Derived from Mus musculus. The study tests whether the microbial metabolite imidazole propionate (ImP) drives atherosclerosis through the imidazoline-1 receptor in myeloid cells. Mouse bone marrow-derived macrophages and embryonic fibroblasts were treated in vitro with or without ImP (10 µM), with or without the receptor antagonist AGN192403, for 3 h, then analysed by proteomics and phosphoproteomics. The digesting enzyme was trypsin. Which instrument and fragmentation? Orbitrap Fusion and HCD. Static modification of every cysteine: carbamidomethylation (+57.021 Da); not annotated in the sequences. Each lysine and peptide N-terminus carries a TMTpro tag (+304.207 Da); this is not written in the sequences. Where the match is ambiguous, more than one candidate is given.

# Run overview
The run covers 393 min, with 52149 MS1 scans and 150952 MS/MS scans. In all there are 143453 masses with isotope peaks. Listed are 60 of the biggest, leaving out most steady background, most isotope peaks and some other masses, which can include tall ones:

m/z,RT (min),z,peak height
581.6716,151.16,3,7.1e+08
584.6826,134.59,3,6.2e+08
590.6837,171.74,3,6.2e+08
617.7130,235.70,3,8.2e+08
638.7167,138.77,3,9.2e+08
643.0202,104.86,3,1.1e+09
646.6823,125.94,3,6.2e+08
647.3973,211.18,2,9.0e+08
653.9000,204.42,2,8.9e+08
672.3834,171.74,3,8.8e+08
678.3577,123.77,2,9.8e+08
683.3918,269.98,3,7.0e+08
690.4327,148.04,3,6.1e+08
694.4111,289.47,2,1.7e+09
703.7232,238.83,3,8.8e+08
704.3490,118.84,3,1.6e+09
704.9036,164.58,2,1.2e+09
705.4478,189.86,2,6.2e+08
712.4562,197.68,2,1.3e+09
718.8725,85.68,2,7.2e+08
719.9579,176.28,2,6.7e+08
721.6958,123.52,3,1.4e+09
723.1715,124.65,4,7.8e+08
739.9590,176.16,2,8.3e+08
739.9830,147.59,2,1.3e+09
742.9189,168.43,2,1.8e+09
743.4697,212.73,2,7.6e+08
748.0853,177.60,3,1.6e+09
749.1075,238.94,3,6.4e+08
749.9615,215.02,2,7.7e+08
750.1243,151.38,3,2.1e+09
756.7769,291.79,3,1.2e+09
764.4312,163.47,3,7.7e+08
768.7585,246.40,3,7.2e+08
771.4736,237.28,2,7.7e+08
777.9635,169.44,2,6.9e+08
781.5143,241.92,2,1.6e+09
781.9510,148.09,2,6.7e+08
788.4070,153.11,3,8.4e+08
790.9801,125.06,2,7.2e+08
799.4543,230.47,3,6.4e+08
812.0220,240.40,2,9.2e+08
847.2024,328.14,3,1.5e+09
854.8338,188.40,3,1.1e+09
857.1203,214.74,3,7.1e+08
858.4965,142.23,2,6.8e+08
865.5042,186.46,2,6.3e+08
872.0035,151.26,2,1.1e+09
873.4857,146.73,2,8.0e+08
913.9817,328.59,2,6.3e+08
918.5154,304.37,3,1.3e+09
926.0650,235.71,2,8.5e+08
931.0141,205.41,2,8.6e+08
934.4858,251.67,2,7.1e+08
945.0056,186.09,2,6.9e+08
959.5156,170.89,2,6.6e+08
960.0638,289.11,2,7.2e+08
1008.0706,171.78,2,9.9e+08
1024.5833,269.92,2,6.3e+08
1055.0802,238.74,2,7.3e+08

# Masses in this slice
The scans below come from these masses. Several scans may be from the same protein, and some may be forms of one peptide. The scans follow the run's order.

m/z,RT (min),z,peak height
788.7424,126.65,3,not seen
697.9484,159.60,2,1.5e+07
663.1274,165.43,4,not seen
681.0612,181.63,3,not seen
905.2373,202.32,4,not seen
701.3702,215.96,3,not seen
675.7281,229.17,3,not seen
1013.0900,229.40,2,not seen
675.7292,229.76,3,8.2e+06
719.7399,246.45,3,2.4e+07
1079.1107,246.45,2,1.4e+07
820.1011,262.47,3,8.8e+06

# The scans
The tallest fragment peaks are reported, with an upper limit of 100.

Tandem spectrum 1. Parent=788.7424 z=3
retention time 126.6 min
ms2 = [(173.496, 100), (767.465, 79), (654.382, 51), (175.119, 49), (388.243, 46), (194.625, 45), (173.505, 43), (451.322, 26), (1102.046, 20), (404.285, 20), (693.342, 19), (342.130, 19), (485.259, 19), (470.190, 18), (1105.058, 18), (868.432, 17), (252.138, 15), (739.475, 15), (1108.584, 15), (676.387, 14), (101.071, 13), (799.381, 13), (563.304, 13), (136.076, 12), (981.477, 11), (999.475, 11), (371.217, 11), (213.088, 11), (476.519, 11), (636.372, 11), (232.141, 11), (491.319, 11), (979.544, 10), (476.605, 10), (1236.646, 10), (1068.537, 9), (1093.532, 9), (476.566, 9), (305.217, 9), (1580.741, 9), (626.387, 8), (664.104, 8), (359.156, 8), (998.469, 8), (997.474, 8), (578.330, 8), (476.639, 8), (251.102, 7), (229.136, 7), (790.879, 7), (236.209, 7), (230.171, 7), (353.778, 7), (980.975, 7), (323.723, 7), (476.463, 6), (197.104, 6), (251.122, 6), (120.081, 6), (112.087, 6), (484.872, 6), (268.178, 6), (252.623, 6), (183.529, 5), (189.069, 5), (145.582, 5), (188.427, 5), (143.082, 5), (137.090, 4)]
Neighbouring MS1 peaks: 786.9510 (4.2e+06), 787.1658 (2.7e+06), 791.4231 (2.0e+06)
Marked peaks:
175.119,y1
388.243,y3
194.625,y3^2
252.138,y4^2
693.342,y12^2
799.381,y14^2
980.975,y17^2
404.285,b1
491.319,b2
654.382,b3
767.465,b4
979.544,b6
1108.584,b7
1236.646,b8
371.217,y3-17
485.259,y4-18
997.474,y9-18
998.469,y9-17
1580.741,y14-17
636.372,b3-18
626.387,a3
213.088,int PD
251.102,int SY
342.130,int PDE
470.190,int PDEQ
101.071,immonium Q
112.087,immonium R-17
136.076,immonium Y
305.217,tag ion
981.477,y17^2 13C
Likeliest peptide: VSYIPDEQITQGPEN[+0.9840]GRR (99%)

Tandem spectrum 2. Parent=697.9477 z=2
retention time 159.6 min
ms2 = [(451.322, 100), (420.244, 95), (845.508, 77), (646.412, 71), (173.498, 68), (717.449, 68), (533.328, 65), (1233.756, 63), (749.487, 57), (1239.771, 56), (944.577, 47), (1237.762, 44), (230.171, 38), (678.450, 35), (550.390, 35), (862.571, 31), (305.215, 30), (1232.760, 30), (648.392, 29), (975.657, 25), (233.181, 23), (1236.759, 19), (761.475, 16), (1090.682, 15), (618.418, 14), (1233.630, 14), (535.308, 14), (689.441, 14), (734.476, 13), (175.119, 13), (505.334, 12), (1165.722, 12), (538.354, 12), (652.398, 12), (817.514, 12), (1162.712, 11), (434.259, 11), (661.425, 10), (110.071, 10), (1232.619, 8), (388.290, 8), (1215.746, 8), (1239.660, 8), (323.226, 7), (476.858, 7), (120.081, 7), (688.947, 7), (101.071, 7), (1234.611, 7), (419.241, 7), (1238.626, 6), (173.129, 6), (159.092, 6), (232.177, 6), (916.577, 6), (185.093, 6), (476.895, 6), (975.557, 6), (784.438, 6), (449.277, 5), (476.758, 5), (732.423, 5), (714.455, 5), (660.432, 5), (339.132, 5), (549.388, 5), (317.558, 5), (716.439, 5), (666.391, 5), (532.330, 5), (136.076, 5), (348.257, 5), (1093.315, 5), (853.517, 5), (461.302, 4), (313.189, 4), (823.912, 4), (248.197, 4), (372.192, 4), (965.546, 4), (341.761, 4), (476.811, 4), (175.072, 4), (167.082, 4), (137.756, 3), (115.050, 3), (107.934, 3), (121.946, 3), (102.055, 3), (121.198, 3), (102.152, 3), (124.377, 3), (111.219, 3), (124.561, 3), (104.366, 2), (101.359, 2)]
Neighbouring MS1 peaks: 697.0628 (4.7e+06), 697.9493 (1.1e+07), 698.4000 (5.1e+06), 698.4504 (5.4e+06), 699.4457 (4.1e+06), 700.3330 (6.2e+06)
Marked peaks:
451.322,y1
550.390,y2
678.450,y3
749.487,y4
862.571,y5
975.657,y6
420.244,b1
533.328,b2
646.412,b3
717.449,b4
845.508,b5
944.577,b6
661.425,y3-17
505.334,a2
618.418,a3
817.514,a5
916.577,a6
688.947,parent-18^2
689.441,parent-17^2
313.189,int LAQ
101.071,immonium Q
305.215,tag ion
Likeliest peptide: DILAQVK (99%)

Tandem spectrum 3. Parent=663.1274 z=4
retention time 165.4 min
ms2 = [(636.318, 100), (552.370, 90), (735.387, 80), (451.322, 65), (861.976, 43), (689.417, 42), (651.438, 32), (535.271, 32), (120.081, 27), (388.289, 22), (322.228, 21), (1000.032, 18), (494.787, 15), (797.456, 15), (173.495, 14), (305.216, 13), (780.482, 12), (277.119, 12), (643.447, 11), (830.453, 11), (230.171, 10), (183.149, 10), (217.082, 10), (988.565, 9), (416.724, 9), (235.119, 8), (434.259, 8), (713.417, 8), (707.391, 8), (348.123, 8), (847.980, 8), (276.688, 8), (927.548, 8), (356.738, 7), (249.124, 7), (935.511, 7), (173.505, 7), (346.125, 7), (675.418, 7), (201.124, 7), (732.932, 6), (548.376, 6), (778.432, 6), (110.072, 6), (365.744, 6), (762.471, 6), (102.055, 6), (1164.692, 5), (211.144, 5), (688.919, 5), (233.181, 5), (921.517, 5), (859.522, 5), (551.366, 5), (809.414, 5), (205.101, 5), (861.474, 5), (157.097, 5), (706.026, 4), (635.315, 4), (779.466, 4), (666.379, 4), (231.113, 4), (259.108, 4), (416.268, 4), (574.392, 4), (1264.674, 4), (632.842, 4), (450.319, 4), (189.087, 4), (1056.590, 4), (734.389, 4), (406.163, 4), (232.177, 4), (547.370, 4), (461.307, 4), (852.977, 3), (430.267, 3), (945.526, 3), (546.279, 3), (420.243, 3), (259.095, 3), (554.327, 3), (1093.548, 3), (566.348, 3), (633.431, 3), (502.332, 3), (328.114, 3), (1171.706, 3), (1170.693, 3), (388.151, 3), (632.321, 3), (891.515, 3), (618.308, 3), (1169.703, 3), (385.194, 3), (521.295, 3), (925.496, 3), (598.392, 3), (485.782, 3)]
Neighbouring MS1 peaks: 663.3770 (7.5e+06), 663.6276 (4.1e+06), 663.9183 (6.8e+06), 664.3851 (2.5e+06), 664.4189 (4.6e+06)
Marked peaks:
451.322,y1
552.370,y2
276.688,y2^2
651.438,y3
780.482,y4
927.548,y5
1056.590,y6
434.259,b1
521.295,b2
636.318,b3
735.387,b4
945.526,b6
689.417,b7^2
732.932,b8^2
797.456,b9^2
861.976,b10^2
935.511,b11^2
1000.032,b12^2
633.431,y3-18
762.471,y4-18
618.308,b3-18
707.391,a4
183.149,int PL-28
189.087,int SE-28
201.124,int VT
211.144,int PL
217.082,int SE
249.124,int EF-28
259.095,int EE
259.108,int EF-18
277.119,int EF
328.114,int SEE-18
346.125,int SEE
388.151,int EEF-18
406.163,int EEF
643.447,int PLK
778.432,int KSEE
859.522,int PLKSE
988.565,int PLKSEE
102.055,immonium E
120.081,immonium F
305.216,tag ion
Likeliest peptide: ESDVPLKSEEFEVTK (99%)

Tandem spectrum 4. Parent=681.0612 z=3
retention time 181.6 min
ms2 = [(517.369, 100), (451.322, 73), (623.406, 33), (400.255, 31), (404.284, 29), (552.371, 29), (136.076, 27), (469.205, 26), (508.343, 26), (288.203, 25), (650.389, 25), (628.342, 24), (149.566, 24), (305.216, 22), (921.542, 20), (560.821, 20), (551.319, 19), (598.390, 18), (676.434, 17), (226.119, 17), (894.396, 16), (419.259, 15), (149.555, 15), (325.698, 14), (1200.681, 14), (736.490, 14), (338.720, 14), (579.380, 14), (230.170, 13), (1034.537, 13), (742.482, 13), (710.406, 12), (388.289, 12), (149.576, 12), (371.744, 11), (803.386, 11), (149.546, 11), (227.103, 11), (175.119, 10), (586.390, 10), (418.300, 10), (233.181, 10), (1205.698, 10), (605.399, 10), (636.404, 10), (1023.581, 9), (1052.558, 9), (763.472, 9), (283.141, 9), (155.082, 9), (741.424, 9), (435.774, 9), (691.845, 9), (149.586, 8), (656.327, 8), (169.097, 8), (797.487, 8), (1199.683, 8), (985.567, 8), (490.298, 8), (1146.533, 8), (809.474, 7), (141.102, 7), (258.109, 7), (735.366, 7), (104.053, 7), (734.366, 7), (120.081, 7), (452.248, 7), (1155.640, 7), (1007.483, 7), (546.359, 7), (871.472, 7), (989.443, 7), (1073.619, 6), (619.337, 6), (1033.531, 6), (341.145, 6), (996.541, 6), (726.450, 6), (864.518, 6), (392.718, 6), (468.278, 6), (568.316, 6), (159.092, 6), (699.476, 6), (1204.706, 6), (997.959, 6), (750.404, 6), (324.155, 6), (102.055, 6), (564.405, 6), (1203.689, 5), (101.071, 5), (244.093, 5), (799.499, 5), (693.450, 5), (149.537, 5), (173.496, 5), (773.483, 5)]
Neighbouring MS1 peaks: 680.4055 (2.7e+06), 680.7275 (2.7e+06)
Marked peaks:
451.322,y1
598.390,y2
726.450,y3
797.487,y4
1023.581,y6
560.821,y7^2
452.248,b1
551.319,b2
650.389,b3
763.472,b4
864.518,b5
921.542,b6
586.390,b3-64
699.476,b4-64
101.071,immonium Q
102.055,immonium E
104.053,immonium M
120.081,immonium F
305.216,tag ion
Likeliest peptide: M[+15.9949]VVITGPPEAQFK (99%)
Further peaks fit a co-eluting peptide: VIPQGADSTMLATK/3 at m/z 680.73, with b2 517.369, y2 552.371, y3 623.406, y4 736.490, b4 742.482, b5 799.499, b7 985.567

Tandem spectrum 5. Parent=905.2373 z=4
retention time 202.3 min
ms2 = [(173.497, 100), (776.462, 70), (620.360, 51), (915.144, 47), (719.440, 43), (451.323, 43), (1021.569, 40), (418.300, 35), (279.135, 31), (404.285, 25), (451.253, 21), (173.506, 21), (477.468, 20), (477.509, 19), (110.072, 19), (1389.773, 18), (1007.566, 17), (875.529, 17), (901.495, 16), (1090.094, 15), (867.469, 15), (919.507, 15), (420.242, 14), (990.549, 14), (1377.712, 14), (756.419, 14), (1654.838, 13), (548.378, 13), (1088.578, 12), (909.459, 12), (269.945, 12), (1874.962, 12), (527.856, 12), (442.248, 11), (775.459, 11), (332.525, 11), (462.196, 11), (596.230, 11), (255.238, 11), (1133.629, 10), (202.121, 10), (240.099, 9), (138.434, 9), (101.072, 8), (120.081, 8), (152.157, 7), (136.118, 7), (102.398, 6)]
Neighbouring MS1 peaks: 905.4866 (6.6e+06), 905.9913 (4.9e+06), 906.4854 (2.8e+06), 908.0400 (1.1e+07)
Marked peaks:
451.323,y1
719.440,y4
776.462,y5
875.529,y6
990.549,y7
867.469,y22^3
404.285,b1
620.360,b3
919.507,b6
1377.712,b10
1021.569,b17^2
1090.094,b18^2
1133.629,b19^2
915.144,b23^3
901.495,b6-18
101.072,immonium Q
110.072,immonium H
120.081,immonium F
Likeliest peptide: VSEPTTVPFDVRPGGVVHSFSQDVGPGNK (90%)

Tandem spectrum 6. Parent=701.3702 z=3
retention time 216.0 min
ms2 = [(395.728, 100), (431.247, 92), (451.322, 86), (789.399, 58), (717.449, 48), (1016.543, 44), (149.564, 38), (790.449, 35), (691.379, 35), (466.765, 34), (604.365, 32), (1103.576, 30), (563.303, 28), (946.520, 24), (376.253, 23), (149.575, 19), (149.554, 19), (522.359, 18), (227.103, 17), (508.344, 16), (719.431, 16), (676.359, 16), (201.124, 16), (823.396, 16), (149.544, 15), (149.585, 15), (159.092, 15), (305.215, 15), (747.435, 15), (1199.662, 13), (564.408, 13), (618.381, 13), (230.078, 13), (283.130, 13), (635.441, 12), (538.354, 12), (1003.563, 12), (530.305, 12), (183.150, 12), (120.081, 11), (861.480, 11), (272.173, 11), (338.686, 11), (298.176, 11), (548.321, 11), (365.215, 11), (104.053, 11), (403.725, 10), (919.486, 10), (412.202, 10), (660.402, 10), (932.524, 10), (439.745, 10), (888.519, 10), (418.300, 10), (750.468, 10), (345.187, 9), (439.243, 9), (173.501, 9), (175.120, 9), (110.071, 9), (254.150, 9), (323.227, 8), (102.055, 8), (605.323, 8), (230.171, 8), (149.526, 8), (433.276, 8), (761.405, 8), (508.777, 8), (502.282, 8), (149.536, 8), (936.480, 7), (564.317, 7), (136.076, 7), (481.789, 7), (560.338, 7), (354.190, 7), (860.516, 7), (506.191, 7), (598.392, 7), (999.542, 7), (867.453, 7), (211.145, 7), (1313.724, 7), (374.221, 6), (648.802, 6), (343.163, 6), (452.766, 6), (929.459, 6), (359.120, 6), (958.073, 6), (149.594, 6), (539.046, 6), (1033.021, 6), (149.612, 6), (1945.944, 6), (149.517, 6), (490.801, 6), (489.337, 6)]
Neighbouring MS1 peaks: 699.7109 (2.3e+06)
Marked peaks:
175.120,y1
272.173,y2
548.321,y4
790.449,y6
395.728,y6^2
919.486,y7
1016.543,y8
508.777,y8^2
1103.576,y9
1313.724,y11
563.303,b2
789.399,b4
999.542,b6
761.405,y13-18^2
298.176,int PLS
102.055,immonium E
136.076,immonium Y
305.215,tag ion
Likeliest peptide: EEPEPLSPELEYIPR (99%)

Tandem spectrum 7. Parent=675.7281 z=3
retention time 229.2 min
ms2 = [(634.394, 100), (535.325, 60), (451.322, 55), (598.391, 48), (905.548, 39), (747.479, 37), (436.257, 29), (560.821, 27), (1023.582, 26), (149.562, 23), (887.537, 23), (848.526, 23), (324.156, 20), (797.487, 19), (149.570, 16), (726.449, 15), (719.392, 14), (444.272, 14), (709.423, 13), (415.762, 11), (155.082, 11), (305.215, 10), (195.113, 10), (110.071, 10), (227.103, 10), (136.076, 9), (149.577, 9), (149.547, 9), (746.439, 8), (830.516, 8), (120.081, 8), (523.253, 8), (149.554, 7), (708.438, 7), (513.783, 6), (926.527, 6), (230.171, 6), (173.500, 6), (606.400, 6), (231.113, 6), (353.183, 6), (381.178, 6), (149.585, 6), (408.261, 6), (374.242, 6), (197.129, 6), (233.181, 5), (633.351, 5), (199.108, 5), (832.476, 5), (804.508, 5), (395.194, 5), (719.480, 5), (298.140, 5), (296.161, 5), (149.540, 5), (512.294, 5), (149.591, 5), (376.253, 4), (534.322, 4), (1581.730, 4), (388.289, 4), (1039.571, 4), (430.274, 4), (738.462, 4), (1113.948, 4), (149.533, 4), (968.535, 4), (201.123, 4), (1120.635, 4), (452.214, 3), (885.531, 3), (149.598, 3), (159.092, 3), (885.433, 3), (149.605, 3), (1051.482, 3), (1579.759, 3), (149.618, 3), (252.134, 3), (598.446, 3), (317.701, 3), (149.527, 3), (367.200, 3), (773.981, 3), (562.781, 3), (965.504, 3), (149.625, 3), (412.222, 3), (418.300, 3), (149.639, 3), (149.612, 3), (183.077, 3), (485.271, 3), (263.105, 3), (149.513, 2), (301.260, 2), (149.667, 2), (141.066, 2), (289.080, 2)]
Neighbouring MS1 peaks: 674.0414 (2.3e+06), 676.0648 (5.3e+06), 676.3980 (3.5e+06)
Relative to scan 4, the neutral mass is about 16.00 Da lighter. The peaks in common include scan 4's y1, y2, y3, y4, y6 and y7^2. Moved by the same mass: scan 4's b1 to 436.257, b2 to 535.325, b3 to 634.394, b4 to 747.479, b5 to 848.526.
Marked peaks:
451.322,y1
598.391,y2
726.449,y3
797.487,y4
926.527,y5
1023.582,y6
512.294,y6^2
1120.635,y7
560.821,y7^2
436.257,b1
535.325,b2
634.394,b3
747.479,b4
848.526,b5
905.548,b6
708.438,y3-18
709.423,y3-17
830.516,b5-18
887.537,b6-18
408.261,a1
606.400,a3
719.480,a4
155.082,int GP
195.113,int PP
199.108,int PE-28
227.103,int PE
252.134,int GPP
298.140,int PEA
324.156,int PPE
353.183,int TGPP
381.178,int GPPE
395.194,int PPEA
523.253,int PPEAQ
120.081,immonium F
305.215,tag ion
Likeliest peptide: MVVITGPPEAQFK (99%)

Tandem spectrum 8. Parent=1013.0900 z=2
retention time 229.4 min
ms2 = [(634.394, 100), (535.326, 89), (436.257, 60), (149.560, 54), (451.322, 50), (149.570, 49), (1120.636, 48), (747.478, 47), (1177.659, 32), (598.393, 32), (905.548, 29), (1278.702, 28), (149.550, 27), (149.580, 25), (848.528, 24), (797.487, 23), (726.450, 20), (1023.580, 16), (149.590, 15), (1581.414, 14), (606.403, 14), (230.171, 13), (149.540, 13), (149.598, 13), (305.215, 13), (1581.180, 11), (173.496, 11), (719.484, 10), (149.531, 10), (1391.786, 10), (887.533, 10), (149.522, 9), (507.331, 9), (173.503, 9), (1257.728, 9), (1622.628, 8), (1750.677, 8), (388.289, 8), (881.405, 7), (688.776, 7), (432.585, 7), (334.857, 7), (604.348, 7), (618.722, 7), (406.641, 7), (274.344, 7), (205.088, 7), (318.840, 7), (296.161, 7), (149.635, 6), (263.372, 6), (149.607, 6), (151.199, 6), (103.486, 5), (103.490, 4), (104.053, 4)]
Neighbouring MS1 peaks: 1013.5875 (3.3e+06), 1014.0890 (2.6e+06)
Same neutral mass as scan 7, in a different charge state and at about the same time. The peaks in common include scan 7's b5, b6, y1, y2, y3, y4, y6 and y7.
Marked peaks:
451.322,y1
598.393,y2
726.450,y3
797.487,y4
1023.580,y6
1120.636,y7
1177.659,y8
1278.702,y9
1391.786,y10
436.257,b1
535.326,b2
634.394,b3
747.478,b4
848.528,b5
905.548,b6
887.533,b6-18
507.331,a2
606.403,a3
719.484,a4
104.053,immonium M
305.215,tag ion
Likeliest peptide: MVVITGPPEAQFK (99%)

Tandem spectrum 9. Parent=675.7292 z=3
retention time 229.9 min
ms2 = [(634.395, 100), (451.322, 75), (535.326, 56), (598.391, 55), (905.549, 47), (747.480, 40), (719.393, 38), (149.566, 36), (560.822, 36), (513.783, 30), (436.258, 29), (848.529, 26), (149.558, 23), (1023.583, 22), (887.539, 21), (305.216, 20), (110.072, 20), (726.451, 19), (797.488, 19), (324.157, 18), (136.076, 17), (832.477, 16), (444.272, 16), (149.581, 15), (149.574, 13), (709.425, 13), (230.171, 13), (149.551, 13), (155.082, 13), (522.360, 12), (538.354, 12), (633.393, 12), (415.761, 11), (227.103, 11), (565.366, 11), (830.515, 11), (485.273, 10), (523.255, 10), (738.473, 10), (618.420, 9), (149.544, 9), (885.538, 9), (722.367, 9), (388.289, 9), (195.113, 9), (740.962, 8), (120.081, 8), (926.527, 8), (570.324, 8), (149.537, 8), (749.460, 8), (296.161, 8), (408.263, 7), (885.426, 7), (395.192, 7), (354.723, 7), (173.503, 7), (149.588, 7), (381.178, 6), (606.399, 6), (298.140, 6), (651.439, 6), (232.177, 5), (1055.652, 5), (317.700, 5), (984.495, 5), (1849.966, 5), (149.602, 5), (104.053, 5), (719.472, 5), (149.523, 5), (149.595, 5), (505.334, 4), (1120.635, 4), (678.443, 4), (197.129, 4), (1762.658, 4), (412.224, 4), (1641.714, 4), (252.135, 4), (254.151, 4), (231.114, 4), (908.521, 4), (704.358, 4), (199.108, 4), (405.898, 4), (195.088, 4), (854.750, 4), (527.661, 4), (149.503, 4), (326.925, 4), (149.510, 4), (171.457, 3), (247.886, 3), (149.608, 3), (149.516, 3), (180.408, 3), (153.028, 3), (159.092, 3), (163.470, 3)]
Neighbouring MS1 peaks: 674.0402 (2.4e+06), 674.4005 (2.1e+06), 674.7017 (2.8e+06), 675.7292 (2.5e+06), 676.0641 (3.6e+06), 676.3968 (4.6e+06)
The same neutral mass as scan 8, in a different charge state and at about the same time. Shared peaks include scan 8's b5, b6, y1, y2, y3, y4, y6 and y7.
Marked peaks:
451.322,y1
598.391,y2
726.451,y3
797.488,y4
926.527,y5
1023.583,y6
1120.635,y7
560.822,y7^2
436.258,b1
535.326,b2
634.395,b3
747.480,b4
848.529,b5
905.549,b6
709.425,y3-17
908.521,y5-18
830.515,b5-18
887.539,b6-18
408.263,a1
606.399,a3
155.082,int GP
195.113,int PP
199.108,int PE-28
227.103,int PE
252.135,int GPP
298.140,int PEA
324.157,int PPE
381.178,int GPPE
395.192,int PPEA
523.255,int PPEAQ
104.053,immonium M
120.081,immonium F
305.216,tag ion
Likeliest peptide: MVVITGPPEAQFK (99%)

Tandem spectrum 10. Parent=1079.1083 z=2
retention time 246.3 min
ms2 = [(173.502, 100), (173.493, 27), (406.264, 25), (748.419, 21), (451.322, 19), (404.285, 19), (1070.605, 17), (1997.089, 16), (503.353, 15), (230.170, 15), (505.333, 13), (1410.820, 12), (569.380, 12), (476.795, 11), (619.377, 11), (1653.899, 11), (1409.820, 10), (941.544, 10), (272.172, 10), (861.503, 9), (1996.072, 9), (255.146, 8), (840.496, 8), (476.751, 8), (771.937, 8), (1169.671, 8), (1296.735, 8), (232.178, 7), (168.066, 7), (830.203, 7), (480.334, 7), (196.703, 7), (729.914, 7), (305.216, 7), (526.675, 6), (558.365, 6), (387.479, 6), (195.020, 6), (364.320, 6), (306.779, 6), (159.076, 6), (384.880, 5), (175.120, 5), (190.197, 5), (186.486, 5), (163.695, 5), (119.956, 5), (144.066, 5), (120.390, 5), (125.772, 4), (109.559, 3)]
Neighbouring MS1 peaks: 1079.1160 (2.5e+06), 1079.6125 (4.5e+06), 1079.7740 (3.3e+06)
Marked peaks:
175.120,y1
272.172,y2
569.380,y5
840.496,y8
941.544,y9
1296.735,y12
1409.820,y13
406.264,b1
505.333,b2
619.377,b3
748.419,b4
861.503,b5
255.146,y2-17
1070.605,parent-17^2
305.216,tag ion
1410.820,y13 13C
Likeliest peptide: TVNELQNLTAAEVVVPR (90%)

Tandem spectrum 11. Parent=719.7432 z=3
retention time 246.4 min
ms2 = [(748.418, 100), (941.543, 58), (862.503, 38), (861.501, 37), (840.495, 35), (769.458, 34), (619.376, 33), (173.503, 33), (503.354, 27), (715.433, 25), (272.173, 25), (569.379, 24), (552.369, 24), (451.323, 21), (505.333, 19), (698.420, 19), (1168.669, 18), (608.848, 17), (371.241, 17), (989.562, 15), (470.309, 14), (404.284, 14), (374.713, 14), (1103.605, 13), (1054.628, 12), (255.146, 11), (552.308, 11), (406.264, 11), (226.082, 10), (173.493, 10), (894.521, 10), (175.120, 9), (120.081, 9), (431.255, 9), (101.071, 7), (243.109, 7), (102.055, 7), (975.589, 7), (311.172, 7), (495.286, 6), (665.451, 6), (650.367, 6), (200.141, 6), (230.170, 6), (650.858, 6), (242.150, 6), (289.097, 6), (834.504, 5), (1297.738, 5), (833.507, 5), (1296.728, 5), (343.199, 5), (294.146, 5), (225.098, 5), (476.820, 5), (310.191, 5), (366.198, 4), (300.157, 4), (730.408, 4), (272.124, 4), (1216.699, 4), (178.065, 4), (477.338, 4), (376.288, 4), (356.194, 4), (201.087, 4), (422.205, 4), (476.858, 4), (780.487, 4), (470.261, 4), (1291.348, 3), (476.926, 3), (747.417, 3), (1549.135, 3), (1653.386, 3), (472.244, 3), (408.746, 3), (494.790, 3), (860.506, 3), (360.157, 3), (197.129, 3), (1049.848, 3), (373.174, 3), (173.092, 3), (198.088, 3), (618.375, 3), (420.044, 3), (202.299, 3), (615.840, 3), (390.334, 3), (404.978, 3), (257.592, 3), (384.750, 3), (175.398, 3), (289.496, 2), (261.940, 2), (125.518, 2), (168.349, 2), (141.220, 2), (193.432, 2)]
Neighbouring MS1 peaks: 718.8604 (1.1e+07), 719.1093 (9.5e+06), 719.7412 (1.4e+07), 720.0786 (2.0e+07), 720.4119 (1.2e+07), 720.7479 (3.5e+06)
Same neutral mass as scan 10, in a different charge state and at about the same time. The peaks in common include that scan's b4, b5, y1, y2, y5, y8, y9 and y12.
Marked peaks:
175.120,y1
272.173,y2
371.241,y3
470.309,y4
569.379,y5
698.420,y6
769.458,y7
840.495,y8
941.543,y9
1054.628,y10
1168.669,y11
1296.728,y12
406.264,b1
505.333,b2
619.376,b3
748.418,b4
861.501,b5
989.562,b6
1103.605,b7
1216.699,b8
255.146,y2-17
730.408,b4-18
477.338,a2
833.507,a5
173.092,int TA
197.129,int VP
201.087,int AE
242.150,int LQ
243.109,int QN
272.124,int AAE
300.157,int AEV
356.194,int LQN
373.174,int TAAE
101.071,immonium Q
102.055,immonium E
834.504,a5 13C
1297.738,y12 13C
Likeliest peptide: TVNELQNLTAAEVVVPR (99%)
Further peaks fit a co-eluting peptide: VVPDFICQGGDITK/3 at m/z 719.74, with y1 451.323, b2 503.354, y2 552.369, y3 665.451, b4 715.433, b5 862.503, y6 894.521, b6 975.589

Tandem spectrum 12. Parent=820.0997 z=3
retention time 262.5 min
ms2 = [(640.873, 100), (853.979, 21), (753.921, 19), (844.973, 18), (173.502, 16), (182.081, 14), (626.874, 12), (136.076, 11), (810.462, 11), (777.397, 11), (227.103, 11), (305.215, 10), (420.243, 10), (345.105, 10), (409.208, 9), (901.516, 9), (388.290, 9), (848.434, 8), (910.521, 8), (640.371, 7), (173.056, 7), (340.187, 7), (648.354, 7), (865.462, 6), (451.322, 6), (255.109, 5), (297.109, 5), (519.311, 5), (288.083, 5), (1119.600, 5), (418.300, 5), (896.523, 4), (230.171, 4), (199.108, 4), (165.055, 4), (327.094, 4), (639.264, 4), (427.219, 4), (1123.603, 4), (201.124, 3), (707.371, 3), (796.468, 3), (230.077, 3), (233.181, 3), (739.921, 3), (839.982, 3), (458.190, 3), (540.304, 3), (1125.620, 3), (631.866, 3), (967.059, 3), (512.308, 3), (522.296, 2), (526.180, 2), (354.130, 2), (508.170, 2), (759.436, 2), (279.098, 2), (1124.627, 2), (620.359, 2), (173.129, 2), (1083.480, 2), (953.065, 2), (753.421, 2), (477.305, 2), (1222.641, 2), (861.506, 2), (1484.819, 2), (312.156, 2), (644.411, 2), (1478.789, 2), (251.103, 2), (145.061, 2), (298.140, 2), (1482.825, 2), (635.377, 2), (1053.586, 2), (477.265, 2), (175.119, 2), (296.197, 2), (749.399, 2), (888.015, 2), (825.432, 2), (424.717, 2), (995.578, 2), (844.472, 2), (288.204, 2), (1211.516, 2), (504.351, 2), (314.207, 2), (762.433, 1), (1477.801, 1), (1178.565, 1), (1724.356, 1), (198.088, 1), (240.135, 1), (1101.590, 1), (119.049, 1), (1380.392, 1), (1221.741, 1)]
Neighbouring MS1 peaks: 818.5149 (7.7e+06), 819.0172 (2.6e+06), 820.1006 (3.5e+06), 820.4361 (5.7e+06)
Marked peaks:
182.081,y1
297.109,y2
354.130,y3
526.180,y5
639.264,y6
1178.565,y11
420.243,b1
519.311,b2
648.354,b3
777.397,b4
848.434,b5
640.873,b6^2
753.921,b8^2
810.462,b9^2
853.979,b10^2
910.521,b11^2
967.059,b12^2
995.578,b13^2
279.098,y2-18
508.170,y5-18
631.866,b6-18^2
844.973,b10-18^2
901.516,b11-18^2
620.359,a3
749.399,a4
145.061,int GD-28
173.056,int GD
173.129,int LS-28
199.108,int PE-28
201.124,int LS
227.103,int PE
230.077,int GDG
288.083,int DGD
296.197,int LSL-18
314.207,int LSL
340.187,int PEL
345.105,int GDGD
427.219,int PELS
504.351,int AK
540.304,int PELSL
762.433,int EEAK
136.076,immonium Y
305.215,tag ion
Likeliest peptide: DVEEAKPELSLLGDGDY (99%)

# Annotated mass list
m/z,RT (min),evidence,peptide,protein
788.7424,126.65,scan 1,VSYIPDEQITQGPEN[+0.9840]GRR,Igf2bp1
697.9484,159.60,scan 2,DILAQVK,Igf2bp1
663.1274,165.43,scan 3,ESDVPLKSEEFEVTK,Mydgf
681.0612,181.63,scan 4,M[+15.9949]VVITGPPEAQFK,Igf2bp1
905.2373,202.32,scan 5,VSEPTTVPFDVRPGGVVHSFSQDVGPGNK,Mydgf
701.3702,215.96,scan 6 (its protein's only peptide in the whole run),EEPEPLSPELEYIPR,Pnkd (rests on one peptide)
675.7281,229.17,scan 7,MVVITGPPEAQFK,Igf2bp1
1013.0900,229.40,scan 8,MVVITGPPEAQFK,Igf2bp1
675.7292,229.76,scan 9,MVVITGPPEAQFK,Igf2bp1
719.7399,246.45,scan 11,TVNELQNLTAAEVVVPR,Igf2bp1
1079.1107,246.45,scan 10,TVNELQNLTAAEVVVPR,Igf2bp1
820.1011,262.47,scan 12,DVEEAKPELSLLGDGDY,Iah1

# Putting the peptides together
- Scans 1, 2, 4, 7, 8, 9, 10 and 11: 4 peptides of Insulin-like growth factor 2 mRNA-binding protein 1 (Igf2bp1, O88477). These scans cover residues 151-168, 453-465, 509-525 and 555-561 of its 577 residues.
- Scans 3 and 5: 2 peptides of Myeloid-derived growth factor (Mydgf, Q9CPT4). These scans cover residues 25-53 and 124-138 of its 166 residues.